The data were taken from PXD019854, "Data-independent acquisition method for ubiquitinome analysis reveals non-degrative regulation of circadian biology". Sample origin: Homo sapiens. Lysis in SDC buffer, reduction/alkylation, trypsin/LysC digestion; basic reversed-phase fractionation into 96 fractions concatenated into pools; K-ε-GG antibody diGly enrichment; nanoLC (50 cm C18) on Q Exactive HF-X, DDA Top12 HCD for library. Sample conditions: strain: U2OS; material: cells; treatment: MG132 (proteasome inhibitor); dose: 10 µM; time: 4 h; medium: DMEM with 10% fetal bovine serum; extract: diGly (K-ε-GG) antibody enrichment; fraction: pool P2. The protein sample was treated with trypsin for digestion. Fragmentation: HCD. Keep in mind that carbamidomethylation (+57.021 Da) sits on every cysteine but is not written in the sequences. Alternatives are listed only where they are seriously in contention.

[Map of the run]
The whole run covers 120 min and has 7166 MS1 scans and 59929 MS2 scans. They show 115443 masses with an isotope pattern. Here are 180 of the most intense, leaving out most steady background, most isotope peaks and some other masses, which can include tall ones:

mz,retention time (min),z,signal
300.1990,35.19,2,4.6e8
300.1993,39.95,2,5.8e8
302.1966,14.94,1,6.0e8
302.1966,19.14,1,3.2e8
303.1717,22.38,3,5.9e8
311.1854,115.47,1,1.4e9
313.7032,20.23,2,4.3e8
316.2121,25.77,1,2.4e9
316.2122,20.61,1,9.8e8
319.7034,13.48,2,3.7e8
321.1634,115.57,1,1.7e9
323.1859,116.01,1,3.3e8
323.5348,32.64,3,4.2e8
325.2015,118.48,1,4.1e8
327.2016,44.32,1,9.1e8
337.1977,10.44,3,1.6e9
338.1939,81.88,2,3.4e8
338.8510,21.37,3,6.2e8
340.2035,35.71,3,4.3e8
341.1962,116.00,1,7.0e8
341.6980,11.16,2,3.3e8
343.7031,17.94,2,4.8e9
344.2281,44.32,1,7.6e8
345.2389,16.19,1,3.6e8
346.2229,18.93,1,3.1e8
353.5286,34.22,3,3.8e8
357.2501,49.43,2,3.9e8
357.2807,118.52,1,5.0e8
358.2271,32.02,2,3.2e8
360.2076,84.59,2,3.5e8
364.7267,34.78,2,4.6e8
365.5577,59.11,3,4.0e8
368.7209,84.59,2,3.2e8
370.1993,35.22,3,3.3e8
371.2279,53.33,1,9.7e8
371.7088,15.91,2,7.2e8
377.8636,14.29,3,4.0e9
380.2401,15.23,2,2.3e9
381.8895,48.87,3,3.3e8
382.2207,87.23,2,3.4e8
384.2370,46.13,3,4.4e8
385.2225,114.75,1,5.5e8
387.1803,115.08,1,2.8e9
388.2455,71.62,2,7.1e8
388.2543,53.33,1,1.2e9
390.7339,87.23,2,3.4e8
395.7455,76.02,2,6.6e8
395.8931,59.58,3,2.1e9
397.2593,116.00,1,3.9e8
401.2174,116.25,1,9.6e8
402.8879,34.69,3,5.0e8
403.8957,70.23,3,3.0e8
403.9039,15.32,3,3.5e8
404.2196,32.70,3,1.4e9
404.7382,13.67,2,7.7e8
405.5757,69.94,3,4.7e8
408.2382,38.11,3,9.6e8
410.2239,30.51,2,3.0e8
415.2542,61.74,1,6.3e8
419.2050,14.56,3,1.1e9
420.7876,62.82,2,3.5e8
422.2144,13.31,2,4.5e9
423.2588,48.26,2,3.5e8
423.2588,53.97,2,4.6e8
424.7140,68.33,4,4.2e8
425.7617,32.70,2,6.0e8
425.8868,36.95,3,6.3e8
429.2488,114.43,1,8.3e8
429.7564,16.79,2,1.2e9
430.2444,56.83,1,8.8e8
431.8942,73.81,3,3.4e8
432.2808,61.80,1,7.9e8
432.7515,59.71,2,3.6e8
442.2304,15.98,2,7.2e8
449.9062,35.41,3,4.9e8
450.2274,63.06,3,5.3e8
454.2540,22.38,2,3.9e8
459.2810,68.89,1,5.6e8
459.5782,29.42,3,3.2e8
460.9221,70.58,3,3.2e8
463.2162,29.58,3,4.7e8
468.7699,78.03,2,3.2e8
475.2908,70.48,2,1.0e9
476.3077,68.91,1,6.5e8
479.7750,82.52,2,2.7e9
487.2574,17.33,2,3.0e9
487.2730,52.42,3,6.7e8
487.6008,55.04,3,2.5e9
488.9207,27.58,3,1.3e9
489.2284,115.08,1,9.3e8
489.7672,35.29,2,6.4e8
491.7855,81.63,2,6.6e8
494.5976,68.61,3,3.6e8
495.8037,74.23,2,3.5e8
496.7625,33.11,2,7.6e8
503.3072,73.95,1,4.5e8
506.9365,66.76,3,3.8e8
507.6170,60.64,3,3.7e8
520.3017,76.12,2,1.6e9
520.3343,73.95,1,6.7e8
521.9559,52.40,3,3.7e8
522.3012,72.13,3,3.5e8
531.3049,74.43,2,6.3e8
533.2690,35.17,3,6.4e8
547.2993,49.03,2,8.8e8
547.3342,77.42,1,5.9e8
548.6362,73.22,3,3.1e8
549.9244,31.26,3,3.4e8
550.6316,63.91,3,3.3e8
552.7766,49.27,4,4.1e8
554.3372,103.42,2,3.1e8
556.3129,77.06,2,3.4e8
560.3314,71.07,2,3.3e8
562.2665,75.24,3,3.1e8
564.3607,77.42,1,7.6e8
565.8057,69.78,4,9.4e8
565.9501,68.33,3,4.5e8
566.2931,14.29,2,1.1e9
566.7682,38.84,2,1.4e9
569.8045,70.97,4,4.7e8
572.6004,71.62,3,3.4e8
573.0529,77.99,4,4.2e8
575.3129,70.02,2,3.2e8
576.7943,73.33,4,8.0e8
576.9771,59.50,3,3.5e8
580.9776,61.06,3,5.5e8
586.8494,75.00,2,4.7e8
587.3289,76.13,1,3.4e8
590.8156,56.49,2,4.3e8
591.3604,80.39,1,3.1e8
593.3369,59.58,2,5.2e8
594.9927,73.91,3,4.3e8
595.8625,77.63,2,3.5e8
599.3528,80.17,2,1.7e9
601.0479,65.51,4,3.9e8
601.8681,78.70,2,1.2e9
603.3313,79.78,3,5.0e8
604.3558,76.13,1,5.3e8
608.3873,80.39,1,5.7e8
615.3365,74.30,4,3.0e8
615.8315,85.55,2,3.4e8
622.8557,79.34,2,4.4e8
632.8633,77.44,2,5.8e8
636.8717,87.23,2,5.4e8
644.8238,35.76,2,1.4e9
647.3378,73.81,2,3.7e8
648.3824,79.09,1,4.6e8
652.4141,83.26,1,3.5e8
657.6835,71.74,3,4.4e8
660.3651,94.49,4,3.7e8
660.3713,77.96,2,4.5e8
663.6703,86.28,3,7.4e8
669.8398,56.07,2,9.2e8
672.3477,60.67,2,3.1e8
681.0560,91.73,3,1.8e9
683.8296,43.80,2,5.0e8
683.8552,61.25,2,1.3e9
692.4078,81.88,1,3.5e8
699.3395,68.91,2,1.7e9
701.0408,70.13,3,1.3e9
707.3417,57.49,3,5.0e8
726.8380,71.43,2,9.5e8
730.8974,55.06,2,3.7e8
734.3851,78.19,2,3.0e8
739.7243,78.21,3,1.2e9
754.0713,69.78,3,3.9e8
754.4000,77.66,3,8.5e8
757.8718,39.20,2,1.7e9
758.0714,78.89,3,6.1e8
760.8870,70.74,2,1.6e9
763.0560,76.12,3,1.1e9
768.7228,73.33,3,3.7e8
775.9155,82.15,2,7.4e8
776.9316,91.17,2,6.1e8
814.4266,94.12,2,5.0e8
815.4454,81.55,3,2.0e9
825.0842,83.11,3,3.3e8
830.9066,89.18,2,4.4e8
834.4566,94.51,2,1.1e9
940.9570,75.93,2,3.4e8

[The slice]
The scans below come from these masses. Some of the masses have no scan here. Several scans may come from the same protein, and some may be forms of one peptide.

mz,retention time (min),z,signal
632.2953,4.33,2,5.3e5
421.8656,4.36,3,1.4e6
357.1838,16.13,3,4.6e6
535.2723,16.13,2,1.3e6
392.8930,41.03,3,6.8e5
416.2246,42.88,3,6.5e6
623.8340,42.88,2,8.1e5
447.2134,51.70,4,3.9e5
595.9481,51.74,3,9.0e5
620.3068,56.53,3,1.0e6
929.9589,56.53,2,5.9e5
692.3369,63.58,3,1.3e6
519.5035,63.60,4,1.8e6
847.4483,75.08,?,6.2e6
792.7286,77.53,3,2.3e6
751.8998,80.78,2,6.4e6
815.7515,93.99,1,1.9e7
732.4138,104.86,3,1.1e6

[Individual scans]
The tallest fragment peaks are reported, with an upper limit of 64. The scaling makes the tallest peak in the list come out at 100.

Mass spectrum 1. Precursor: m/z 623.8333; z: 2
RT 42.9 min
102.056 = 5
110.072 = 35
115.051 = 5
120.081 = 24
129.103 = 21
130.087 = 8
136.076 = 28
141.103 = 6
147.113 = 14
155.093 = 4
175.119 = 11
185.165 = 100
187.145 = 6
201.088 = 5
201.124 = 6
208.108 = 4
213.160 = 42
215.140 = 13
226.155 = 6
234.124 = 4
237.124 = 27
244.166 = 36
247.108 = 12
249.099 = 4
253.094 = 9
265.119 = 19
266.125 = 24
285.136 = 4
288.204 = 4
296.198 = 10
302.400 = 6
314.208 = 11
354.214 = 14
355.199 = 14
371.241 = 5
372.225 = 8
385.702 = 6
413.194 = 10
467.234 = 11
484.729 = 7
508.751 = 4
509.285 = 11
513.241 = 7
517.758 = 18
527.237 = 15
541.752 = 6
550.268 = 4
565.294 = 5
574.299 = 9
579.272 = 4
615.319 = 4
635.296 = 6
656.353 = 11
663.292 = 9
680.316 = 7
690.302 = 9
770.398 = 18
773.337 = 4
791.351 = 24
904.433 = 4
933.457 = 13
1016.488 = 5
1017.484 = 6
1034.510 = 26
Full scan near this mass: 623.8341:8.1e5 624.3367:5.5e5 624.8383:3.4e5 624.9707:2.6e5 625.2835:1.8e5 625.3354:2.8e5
Sequence: VLTYNFHQPK (99%)
Protein: Tripeptidyl-peptidase 2 (TPP2, P29144)
Peaks accounted for:
y_1 147.113
y_2 244.166
y_3 372.225
y_4 509.285
y_5 656.353
y_6 770.398
y_6 2+ 385.702
y_7 933.457
y_7 2+ 467.234
y_8 1034.510
y_8 2+ 517.758
y_9 2+ 574.299
b_2 213.160
b_3 314.208
y_1-H2O 129.103
y_1-NH3 130.087
y_2-H2O 226.155
y_3-H2O 354.214
y_3-NH3 355.199
y_8-NH3 1017.484
y_8-H2O 2+ 508.751
y_9-H2O 2+ 565.294
b_3-H2O 296.198
a_2 185.165
precursor-NH3 2+ 615.319
int. LT-CO 187.145
int. LT 215.140
int. TY-CO 237.124
int. TY-H2O 247.108
int. TY 265.119
int. HQ 266.125
int. FH 285.136
int. FHQ 413.194
int. NFHQ 527.237
Imm-H 110.072
Imm-F 120.081
Imm-Y 136.076

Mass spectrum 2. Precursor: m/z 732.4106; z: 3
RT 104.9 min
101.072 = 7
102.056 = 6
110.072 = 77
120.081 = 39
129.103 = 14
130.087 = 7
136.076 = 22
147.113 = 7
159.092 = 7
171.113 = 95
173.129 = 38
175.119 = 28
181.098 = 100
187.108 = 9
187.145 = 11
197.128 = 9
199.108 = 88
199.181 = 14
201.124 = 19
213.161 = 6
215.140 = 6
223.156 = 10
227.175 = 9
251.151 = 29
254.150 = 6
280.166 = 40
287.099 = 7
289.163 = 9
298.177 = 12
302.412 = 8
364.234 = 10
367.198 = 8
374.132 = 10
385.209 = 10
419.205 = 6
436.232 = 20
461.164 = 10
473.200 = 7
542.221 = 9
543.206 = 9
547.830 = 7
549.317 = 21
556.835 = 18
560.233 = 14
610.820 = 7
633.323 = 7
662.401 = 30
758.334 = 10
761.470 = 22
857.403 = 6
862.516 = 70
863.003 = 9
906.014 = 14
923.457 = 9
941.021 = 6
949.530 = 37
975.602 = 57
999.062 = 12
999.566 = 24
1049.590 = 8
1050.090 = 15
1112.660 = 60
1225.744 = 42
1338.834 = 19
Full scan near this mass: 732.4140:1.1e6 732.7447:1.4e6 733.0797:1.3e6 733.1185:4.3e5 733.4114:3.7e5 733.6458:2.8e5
Sequence: PTVSSGNDVILHLTVLLFNR (99%)
Protein: Protein ELYS (AHCTF1, Q8WYP5)
Peaks accounted for:
y_1 175.119
y_2 289.163
y_3 436.232
y_4 549.317
y_5 662.401
y_6 761.470
y_7 862.516
y_8 975.602
y_9 1112.660
y_9 2+ 556.835
y_10 1225.744
y_11 1338.834
y_16 2+ 906.014
y_17 2+ 949.530
y_18 2+ 999.062
y_19 2+ 1049.590
b_2 199.108
b_3 298.177
b_4 385.209
b_8 758.334
b_9 857.403
b_12 2+ 610.820
y_3-NH3 419.205
y_9-H2O 2+ 547.830
y_17-NH3 2+ 941.021
b_2-H2O 181.098
b_3-H2O 280.166
b_4-H2O 367.198
a_2 171.113
int. TV-CO 173.129
int. VS 187.108
int. LT-CO 187.145
int. LT-H2O 197.128
int. IL-CO 199.181
int. TV 201.124
int. VI 213.161
int. LT 215.140
int. LH-CO 223.156
int. IL 227.175
int. LH 251.151
int. GND 287.099
int. ILH 364.234
int. SGND 374.132
Imm-H 110.072
Imm-F 120.081
y_18 2+ isotope 999.566
y_19 2+ isotope 1050.090

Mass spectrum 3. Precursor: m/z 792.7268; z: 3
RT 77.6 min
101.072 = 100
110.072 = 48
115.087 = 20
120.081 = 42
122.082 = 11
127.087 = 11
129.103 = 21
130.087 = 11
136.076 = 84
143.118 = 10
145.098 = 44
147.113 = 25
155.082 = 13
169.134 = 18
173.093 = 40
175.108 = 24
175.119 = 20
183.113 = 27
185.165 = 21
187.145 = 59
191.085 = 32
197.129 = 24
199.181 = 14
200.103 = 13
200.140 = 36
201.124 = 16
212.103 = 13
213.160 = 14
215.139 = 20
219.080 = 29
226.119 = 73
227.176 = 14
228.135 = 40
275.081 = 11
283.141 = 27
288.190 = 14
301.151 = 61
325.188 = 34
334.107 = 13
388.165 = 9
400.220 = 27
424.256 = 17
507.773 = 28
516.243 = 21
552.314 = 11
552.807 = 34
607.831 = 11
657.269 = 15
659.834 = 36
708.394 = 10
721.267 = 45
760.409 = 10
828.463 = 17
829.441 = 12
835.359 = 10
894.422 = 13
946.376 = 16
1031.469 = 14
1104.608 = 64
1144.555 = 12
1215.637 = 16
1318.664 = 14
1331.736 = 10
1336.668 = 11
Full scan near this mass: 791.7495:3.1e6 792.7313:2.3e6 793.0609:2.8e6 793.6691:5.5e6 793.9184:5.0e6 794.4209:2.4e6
Sequence: M[Oxidation]ADCGGLPQVVQPGK[GG]LTEAFK (90%)
Protein: Protein NDRG3 (NDRG3, Q9UGV2)
Peaks accounted for:
y_1 147.113
y_3 2+ 183.113
y_6 708.394
y_9 1104.608
y_9 2+ 552.807
y_11 1331.736
y_14 2+ 828.463
b_2 219.080
b_3 334.107
b_7 721.267
b_9 946.376
y_1-H2O 129.103
y_1-NH3 130.087
y_10-NH3 1215.637
y_10-H2O 2+ 607.831
b_2-CH4SO 155.082
b_7-CH4SO 657.269
a_2 191.085
int. GGL 228.135
int. CGG 275.081
int. QPG 283.141
int. PQV 325.188
int. CGGL 388.165
int. PQVV 424.256
int. PQVVQ 552.314
Imm-Q 101.072
Imm-F 120.081

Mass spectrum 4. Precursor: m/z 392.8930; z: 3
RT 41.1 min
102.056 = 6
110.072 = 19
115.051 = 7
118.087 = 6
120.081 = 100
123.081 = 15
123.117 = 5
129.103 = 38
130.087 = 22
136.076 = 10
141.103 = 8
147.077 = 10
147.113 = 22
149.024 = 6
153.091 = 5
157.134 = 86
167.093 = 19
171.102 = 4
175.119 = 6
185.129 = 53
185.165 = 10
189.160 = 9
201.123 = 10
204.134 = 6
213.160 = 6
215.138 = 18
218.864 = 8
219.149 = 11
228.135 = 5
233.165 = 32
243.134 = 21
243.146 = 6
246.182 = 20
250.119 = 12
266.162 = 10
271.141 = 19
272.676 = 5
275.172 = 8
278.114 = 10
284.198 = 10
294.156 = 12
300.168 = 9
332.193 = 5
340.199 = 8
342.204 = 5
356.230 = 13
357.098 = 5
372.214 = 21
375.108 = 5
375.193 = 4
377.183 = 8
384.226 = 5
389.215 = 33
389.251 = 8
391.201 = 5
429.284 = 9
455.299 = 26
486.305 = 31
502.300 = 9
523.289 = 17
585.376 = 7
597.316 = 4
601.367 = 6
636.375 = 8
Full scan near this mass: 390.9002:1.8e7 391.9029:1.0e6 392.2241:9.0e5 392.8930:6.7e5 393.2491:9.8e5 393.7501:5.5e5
Sequence: LEVFTTPK[GG]K (99%)
Protein: Protein ELYS (AHCTF1, Q8WYP5)
Peaks accounted for:
y_1 147.113
y_2 389.251
y_3 486.305
b_2 243.134
b_3 342.204
y_1-H2O 129.103
y_1-NH3 130.087
y_8-H2O 2+ 523.289
a_2 215.138
Imm-E 102.056
Imm-F 120.081

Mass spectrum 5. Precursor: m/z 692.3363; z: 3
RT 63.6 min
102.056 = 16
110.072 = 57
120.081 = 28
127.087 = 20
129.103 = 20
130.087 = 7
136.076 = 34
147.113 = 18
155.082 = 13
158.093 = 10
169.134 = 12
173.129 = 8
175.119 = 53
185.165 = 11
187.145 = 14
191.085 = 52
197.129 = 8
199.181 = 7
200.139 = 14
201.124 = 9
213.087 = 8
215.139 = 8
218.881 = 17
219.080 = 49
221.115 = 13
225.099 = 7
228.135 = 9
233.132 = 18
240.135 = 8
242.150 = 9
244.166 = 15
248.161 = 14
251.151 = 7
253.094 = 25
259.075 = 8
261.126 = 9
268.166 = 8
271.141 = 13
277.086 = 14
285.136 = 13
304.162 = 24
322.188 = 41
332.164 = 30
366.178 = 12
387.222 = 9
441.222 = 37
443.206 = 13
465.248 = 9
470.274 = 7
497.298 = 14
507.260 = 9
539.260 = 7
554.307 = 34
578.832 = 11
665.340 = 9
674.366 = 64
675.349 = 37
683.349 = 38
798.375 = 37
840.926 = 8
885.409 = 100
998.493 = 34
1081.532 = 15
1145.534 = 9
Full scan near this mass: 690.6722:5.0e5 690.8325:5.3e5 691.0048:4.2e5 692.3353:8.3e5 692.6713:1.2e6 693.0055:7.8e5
Sequence: M[Oxidation]ALK[GG]NLEM[Oxidation]ISDEIHER (99%)
Protein: SH3 domain-binding protein 5 (SH3BP5, O60239)
Peaks accounted for:
y_1 175.119
y_2 304.162
y_3 441.222
y_3 2+ 221.115
y_4 554.307
y_5 683.349
y_6 798.375
y_7 885.409
y_7 2+ 443.206
y_8 998.493
y_9 1145.534
b_2 219.080
b_3 332.164
b_8 2+ 539.260
y_1-NH3 158.093
y_5-H2O 665.340
y_9-CH4SO 1081.532
b_2-CH4SO 155.082
b_3-CH4SO 268.166
a_2 191.085
int. IS-CO 173.129
int. NL-CO 200.139
int. IS 201.124
int. NL 228.135
int. M[Oxidation]I-CO 233.132
int. IH 251.151
int. EM[Oxidation]-H2O 259.075
int. M[Oxidation]I 261.126
int. EM[Oxidation] 277.086
int. LK[GG]N 470.274
Imm-E 102.056
Imm-H 110.072

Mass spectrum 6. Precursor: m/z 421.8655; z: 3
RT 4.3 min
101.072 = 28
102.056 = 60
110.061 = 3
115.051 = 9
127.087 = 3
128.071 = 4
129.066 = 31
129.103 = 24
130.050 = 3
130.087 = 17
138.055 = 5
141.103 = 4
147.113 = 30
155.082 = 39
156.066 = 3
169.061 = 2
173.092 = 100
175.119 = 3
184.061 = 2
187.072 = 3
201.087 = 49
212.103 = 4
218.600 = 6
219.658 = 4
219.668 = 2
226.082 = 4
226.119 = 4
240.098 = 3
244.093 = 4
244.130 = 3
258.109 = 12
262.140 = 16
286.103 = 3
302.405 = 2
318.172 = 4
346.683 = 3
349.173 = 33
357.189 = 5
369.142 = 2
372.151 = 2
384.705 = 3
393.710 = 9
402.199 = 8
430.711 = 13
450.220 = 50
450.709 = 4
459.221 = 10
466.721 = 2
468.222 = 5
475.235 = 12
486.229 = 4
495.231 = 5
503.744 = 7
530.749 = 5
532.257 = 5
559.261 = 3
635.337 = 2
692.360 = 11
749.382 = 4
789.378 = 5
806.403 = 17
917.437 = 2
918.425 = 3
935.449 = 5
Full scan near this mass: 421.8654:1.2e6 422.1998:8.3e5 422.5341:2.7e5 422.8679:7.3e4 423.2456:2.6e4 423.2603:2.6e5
Sequence: AEGAENK[GG]TSDK (99%)
Protein: SH3 domain-binding protein 5 (SH3BP5, O60239)
Peaks accounted for:
y_1 147.113
y_2 262.140
y_3 349.173
y_4 450.220
y_5 692.360
y_5 2+ 346.683
y_6 806.403
y_7 935.449
y_7 2+ 468.222
y_8 2+ 503.744
y_9 2+ 532.257
b_2 201.087
b_3 258.109
y_1-H2O 129.103
y_1-NH3 130.087
y_2-H2O 244.130
y_6-NH3 789.378
y_7-H2O 917.437
y_7-NH3 918.425
y_7-H2O 2+ 459.221
y_8-NH3 2+ 495.231
b_3-H2O 240.098
a_2 173.092
int. GA-CO 101.072
int. GA 129.066
int. EG-H2O 169.061
int. EG 187.072
int. EN-H2O 226.082
int. EN 244.093
int. NK[GG] 357.189
int. GAEN 372.151
int. ENK[GG] 486.229
Imm-E 102.056

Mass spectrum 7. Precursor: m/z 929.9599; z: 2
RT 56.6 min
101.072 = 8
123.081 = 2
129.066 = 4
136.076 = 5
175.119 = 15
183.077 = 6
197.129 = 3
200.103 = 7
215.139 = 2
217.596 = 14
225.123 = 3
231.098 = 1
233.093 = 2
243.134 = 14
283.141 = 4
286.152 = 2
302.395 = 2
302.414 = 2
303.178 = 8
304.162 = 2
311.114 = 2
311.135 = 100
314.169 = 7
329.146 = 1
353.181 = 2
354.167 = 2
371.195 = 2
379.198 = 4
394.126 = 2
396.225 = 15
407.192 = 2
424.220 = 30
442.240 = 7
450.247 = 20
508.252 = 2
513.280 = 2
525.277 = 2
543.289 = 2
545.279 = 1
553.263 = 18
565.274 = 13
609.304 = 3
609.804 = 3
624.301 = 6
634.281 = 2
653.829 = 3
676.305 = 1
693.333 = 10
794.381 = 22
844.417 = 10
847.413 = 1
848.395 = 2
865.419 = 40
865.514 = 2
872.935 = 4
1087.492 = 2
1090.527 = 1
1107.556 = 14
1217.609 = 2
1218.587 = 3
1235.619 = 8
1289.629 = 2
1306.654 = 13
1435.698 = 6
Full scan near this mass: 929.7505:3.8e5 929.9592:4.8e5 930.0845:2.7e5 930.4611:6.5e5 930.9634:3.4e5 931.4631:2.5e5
Sequence: [Gln->pyro-Glu]-QAQLEAQK[GG]ATQDFQR (99%)
Protein: SH3 domain-binding protein 5 (SH3BP5, O60239)
Peaks accounted for:
y_1 175.119
y_2 303.178
y_3 450.247
y_4 565.274
y_5 693.333
y_6 794.381
y_7 865.419
y_8 1107.556
y_9 1235.619
y_10 1306.654
y_10 2+ 653.829
y_11 1435.698
b_2 183.077
b_3 311.135
b_4 424.220
b_5 553.263
b_6 624.301
y_2-NH3 286.152
y_5-NH3 676.305
y_7-H2O 847.413
y_7-NH3 848.395
y_8-NH3 1090.527
y_8-H2O 2+ 545.279
y_9-H2O 1217.609
y_9-NH3 1218.587
y_9-H2O 2+ 609.304
y_9-NH3 2+ 609.804
y_10-NH3 1289.629
b_4-NH3 407.192
a_3 283.141
a_4 396.225
int. AQ 200.103
int. LE-CO 215.139
int. LE-H2O 225.123
int. LE 243.134
int. EAQ 329.146
int. QLE-H2O 353.181
int. QLE 371.195
int. AQK[GG] 442.240
int. AQK[GG]A 513.280
int. QK[GG]AT 543.289
Imm-Q 101.072

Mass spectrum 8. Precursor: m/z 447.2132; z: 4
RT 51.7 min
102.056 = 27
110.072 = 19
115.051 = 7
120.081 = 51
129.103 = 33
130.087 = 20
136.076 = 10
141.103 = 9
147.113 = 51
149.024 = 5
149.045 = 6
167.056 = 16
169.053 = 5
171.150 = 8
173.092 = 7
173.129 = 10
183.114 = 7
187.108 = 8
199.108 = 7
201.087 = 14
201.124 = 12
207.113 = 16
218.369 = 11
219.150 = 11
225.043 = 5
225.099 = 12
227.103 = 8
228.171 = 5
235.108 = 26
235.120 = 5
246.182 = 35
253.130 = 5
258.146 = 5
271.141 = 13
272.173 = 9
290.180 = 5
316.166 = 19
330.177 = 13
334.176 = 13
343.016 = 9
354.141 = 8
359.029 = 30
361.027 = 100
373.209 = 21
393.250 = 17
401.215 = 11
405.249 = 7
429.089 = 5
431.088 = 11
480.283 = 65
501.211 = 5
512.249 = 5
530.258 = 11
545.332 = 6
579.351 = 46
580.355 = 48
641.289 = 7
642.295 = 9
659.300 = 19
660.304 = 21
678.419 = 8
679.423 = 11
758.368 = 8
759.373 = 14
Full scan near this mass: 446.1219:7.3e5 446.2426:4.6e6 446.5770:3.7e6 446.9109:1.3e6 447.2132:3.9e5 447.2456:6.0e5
Sequence: SHEFYK[GG]FCSLPEK (90%)
Protein: Tripeptidyl-peptidase 2 (TPP2, P29144)
Peaks accounted for:
y_1 147.113
y_3 373.209
y_3 2+ 187.108
b_2 225.099
b_3 354.141
b_4 501.211
y_1-H2O 129.103
y_1-NH3 130.087
y_2-H2O 258.146
Imm-E 102.056
Imm-H 110.072
Imm-F 120.081
Imm-Y 136.076

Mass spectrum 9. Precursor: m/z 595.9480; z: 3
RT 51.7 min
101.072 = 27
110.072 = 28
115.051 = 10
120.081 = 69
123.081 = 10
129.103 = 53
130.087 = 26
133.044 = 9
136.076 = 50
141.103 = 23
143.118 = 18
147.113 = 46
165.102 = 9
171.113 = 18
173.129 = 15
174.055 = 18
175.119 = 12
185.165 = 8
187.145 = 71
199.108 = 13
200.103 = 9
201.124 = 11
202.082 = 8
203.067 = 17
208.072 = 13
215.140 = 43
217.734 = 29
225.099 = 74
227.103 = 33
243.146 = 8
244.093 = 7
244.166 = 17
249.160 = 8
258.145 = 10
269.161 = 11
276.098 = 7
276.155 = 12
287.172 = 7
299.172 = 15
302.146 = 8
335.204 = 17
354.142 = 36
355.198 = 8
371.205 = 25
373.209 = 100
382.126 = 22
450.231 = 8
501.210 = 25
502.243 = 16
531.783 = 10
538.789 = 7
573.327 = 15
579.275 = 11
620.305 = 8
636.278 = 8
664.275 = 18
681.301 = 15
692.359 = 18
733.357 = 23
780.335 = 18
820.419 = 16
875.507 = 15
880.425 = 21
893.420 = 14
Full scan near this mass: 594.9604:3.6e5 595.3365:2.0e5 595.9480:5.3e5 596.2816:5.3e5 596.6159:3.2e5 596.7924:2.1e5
The same neutral mass as scan 8, at another charge and at about the same time. Recurring here: scan 8's b_2, b_3, b_4, y_1 and y_3.
Sequence: SHEFYK[GG]FCSLPEK (99%)
Protein: Tripeptidyl-peptidase 2 (TPP2, P29144)
Peaks accounted for:
y_1 147.113
y_2 276.155
y_3 373.209
y_5 573.327
y_6 733.357
y_7 880.425
b_2 225.099
b_3 354.142
b_4 501.210
b_5 664.275
y_1-H2O 129.103
y_1-NH3 130.087
y_2-H2O 258.145
y_3-H2O 355.198
a_5 636.278
precursor 2+ 893.420
int. SL-CO 173.129
int. PE-CO 199.108
int. SL 201.124
int. PE 227.103
Imm-H 110.072
Imm-F 120.081
Imm-C(cam) 133.044
Imm-Y 136.076

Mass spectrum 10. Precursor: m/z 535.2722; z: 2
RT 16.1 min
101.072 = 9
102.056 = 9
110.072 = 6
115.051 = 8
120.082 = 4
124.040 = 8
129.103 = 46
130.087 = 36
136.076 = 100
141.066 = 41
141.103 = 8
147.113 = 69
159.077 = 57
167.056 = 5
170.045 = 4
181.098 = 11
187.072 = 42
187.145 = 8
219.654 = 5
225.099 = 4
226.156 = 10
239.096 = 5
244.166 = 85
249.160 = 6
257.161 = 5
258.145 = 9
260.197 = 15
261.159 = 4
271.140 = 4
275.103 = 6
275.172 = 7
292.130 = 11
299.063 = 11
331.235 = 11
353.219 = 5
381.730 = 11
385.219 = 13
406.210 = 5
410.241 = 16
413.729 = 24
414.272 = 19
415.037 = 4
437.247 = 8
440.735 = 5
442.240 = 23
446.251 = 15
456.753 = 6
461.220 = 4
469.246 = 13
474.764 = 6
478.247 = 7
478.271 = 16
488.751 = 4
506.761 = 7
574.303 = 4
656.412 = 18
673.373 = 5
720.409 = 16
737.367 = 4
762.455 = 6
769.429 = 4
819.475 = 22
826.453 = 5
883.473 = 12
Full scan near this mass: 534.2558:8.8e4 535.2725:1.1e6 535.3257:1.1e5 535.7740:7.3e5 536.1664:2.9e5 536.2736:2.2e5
Sequence: GEYK[GG]M[Oxidation]ALK (99%)
Protein: SH3 domain-binding protein 5 (SH3BP5, O60239)
Peaks accounted for:
y_1 147.113
y_2 260.197
y_3 331.235
y_4 478.271
y_5 720.409
y_6 883.473
y_6 2+ 442.240
y_7 2+ 506.761
b_2 187.072
y_1-H2O 129.103
y_1-NH3 130.087
y_4-CH4SO 414.272
y_5-CH4SO 656.412
y_6-CH4SO 819.475
y_6-CH4SO 2+ 410.241
y_7-CH4SO 2+ 474.764
a_2 159.077
int. YK[GG] 406.210
int. K[GG]M[Oxidation]A 461.220
int. K[GG]M[Oxidation]AL 574.303
Imm-E 102.056
Imm-Y 136.076

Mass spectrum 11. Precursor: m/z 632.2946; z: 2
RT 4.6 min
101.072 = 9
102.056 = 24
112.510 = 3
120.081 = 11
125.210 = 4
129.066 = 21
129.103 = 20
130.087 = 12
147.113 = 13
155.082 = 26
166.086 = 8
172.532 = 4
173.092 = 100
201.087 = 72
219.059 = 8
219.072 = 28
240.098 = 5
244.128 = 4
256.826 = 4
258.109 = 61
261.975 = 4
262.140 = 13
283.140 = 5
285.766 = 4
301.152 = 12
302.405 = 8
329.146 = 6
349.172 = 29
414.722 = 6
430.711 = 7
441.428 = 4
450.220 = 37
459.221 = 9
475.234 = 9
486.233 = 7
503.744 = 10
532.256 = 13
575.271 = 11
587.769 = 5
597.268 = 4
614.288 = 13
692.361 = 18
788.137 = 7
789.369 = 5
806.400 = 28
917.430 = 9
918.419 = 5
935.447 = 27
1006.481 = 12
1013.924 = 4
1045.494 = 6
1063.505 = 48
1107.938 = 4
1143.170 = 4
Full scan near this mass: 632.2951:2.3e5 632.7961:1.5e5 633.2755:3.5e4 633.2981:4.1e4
The same neutral mass as scan 6, in a different charge state and at about the same time. The peaks in common include that scan's y_2, y_3, y_4, y_5, y_6, y_7, y_8 2+ and y_9 2+.
Sequence: AEGAENK[GG]TSDK (99%)
Protein: SH3 domain-binding protein 5 (SH3BP5, O60239)
Peaks accounted for:
y_1 147.113
y_2 262.140
y_3 349.172
y_4 450.220
y_5 692.361
y_6 806.400
y_7 935.447
y_8 1006.481
y_8 2+ 503.744
y_9 1063.505
y_9 2+ 532.256
b_2 201.087
b_3 258.109
b_4 329.146
y_1-H2O 129.103
y_1-NH3 130.087
y_2-H2O 244.128
y_6-NH3 789.369
y_7-H2O 917.430
y_7-NH3 918.419
y_7-H2O 2+ 459.221
y_9-H2O 1045.494
y_10-H2O 2+ 587.769
b_3-H2O 240.098
a_2 173.092
a_4 301.152
int. GA-CO 101.072
int. GA 129.066
int. ENK[GG] 486.233
Imm-E 102.056

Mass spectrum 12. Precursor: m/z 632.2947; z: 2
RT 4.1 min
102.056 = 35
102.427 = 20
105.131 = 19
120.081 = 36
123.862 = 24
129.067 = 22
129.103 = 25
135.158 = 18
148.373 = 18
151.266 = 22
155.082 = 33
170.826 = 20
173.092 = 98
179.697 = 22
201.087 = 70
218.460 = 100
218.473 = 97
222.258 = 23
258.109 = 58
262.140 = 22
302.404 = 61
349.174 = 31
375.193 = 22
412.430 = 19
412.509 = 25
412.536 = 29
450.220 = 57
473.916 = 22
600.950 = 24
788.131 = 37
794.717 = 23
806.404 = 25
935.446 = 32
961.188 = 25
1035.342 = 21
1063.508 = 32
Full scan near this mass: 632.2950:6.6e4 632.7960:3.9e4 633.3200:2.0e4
Same neutral mass as scan 6, in a different charge state and at about the same time. Shared peaks include that scan's b_2, b_3, y_2, y_3, y_4, y_6 and y_7.
Sequence: AEGAENK[GG]TSDK (99%)
Protein: SH3 domain-binding protein 5 (SH3BP5, O60239)
Peaks accounted for:
y_2 262.140
y_3 349.174
y_4 450.220
y_6 806.404
y_7 935.446
y_9 1063.508
b_2 201.087
b_3 258.109
y_1-H2O 129.103
a_2 173.092
Imm-E 102.056

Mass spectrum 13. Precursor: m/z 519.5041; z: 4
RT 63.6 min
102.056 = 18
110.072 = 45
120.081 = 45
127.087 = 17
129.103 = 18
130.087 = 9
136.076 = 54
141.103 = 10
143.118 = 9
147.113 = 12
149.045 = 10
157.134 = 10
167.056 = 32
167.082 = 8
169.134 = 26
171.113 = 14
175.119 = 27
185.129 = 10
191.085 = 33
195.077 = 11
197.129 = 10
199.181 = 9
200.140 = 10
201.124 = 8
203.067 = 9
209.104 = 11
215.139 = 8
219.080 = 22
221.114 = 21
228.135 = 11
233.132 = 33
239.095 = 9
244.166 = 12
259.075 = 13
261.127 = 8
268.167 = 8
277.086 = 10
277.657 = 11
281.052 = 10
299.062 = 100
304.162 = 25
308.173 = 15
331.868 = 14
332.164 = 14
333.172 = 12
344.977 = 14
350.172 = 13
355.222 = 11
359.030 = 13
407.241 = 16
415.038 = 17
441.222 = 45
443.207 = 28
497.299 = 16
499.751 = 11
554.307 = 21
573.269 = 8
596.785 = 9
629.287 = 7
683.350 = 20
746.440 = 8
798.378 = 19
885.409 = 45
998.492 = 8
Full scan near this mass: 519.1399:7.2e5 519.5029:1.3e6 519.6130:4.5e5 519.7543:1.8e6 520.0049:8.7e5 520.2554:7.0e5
The same neutral mass as scan 5, in a different charge state and at about the same time. Recurring here: scan 5's y_3, y_3 2+, y_4, y_5, y_6, y_7, y_7 2+ and y_8.
Sequence: M[Oxidation]ALK[GG]NLEM[Oxidation]ISDEIHER (99%)
Protein: SH3 domain-binding protein 5 (SH3BP5, O60239)
Peaks accounted for:
y_1 175.119
y_2 304.162
y_3 441.222
y_3 2+ 221.114
y_4 554.307
y_4 2+ 277.657
y_5 683.350
y_6 798.378
y_7 885.409
y_7 2+ 443.207
y_8 998.492
y_8 2+ 499.751
y_9 2+ 573.269
b_2 219.080
b_3 332.164
y_5-H2O 2+ 333.172
b_3-CH4SO 268.167
a_2 191.085
Imm-E 102.056
Imm-H 110.072

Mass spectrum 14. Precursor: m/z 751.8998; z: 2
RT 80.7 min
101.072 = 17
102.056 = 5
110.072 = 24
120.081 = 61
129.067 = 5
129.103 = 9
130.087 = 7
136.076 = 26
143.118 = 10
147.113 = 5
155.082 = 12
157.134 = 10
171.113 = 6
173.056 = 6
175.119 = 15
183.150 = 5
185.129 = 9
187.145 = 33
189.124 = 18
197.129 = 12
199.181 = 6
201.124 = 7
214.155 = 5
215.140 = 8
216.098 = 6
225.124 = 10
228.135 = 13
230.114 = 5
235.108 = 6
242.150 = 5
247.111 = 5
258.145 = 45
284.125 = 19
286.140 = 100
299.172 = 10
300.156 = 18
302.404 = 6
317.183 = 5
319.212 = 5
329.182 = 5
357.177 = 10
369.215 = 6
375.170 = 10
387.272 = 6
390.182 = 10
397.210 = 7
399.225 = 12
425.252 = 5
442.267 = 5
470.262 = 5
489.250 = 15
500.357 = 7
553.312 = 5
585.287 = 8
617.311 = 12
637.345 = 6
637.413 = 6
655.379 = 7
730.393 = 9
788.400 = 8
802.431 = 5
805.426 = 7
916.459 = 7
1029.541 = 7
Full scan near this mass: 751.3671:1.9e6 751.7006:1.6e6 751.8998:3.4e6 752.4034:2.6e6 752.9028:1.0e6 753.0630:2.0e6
Sequence: DGIIADIK[GG]M[Oxidation]VQIG (99%)
Protein: SH3 domain-binding protein 5 (SH3BP5, O60239)
Peaks accounted for:
y_2 189.124
y_3 317.183
y_6 805.426
b_2 173.056
b_3 286.140
b_4 399.225
b_5 470.262
b_6 585.287
y_2-H2O 171.113
y_3-H2O 299.172
y_3-NH3 300.156
y_6-NH3 788.400
a_3 258.145
a_5 442.267
int. M[Oxidation]VQ 375.170
int. K[GG]M[Oxidation]V 489.250
int. K[GG]M[Oxidation]VQ 617.311
Imm-Q 101.072

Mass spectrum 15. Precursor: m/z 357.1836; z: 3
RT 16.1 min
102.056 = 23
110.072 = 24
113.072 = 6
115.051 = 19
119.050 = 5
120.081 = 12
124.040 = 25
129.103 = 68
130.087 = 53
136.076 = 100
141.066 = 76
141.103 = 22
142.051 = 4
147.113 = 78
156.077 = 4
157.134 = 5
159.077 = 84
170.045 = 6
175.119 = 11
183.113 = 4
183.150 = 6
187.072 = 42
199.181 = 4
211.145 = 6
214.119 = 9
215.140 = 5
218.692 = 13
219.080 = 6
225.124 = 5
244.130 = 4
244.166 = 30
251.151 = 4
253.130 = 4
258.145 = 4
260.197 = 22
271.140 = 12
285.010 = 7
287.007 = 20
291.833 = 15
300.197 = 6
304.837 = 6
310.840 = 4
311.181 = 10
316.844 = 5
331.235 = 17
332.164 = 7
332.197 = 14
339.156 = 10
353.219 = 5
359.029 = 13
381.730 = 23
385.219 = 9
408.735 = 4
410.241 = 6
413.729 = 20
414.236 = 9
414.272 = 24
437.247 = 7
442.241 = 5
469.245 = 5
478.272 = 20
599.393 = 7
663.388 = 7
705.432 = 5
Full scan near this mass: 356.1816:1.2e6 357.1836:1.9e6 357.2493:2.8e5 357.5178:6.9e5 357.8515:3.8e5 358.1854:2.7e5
Same neutral mass as scan 10, at another charge and at about the same time. The peaks in common include that scan's b_2, y_1, y_2, y_3, y_4 and y_6 2+.
Sequence: GEYK[GG]M[Oxidation]ALK (99%)
Protein: SH3 domain-binding protein 5 (SH3BP5, O60239)
Peaks accounted for:
y_1 147.113
y_2 260.197
y_3 331.235
y_4 478.272
y_6 2+ 442.241
b_2 187.072
y_1-H2O 129.103
y_1-NH3 130.087
y_4-CH4SO 414.272
y_6-CH4SO 2+ 410.241
a_2 159.077
int. M[Oxidation]AL 332.164
Imm-E 102.056
Imm-Y 136.076

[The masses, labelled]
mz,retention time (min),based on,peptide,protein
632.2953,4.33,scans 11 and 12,AEGAENK[GG]TSDK,SH3BP5
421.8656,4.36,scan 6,AEGAENK[GG]TSDK,SH3BP5
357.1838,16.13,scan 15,GEYK[GG]M[Oxidation]ALK,SH3BP5
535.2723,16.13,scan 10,GEYK[GG]M[Oxidation]ALK,SH3BP5
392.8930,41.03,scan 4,LEVFTTPK[GG]K,AHCTF1
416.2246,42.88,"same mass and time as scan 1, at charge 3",VLTYNFHQPK,TPP2
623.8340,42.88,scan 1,VLTYNFHQPK,TPP2
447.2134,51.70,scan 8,SHEFYK[GG]FCSLPEK,TPP2
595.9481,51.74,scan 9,SHEFYK[GG]FCSLPEK,TPP2
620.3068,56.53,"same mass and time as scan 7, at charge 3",[Gln->pyro-Glu]-QAQLEAQK[GG]ATQDFQR,SH3BP5
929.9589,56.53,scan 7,[Gln->pyro-Glu]-QAQLEAQK[GG]ATQDFQR,SH3BP5
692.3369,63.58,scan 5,M[Oxidation]ALK[GG]NLEM[Oxidation]ISDEIHER,SH3BP5
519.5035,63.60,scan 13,M[Oxidation]ALK[GG]NLEM[Oxidation]ISDEIHER,SH3BP5
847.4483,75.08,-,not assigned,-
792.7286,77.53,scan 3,M[Oxidation]ADCGGLPQVVQPGK[GG]LTEAFK,NDRG3
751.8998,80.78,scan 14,DGIIADIK[GG]M[Oxidation]VQIG,SH3BP5
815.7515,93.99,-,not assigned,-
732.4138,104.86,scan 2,PTVSSGNDVILHLTVLLFNR,AHCTF1

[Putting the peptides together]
- Scans 1, 8 and 9: 2 peptides of Tripeptidyl-peptidase 2 (TPP2, P29144). These scans cover residues 703-715 and 823-832 of its 1249 residues.
- Scans 2 and 4: 2 peptides of Protein ELYS (AHCTF1, Q8WYP5). These scans cover residues 868-887 and 1252-1260 of its 2266 residues.
- Scans 5, 6, 7, 10, 11, 12, 13, 14 and 15: 5 peptides of SH3 domain-binding protein 5 (SH3BP5, O60239). These scans cover residues 110-124, 241-260, 387-397 and 443-455 of its 455 residues.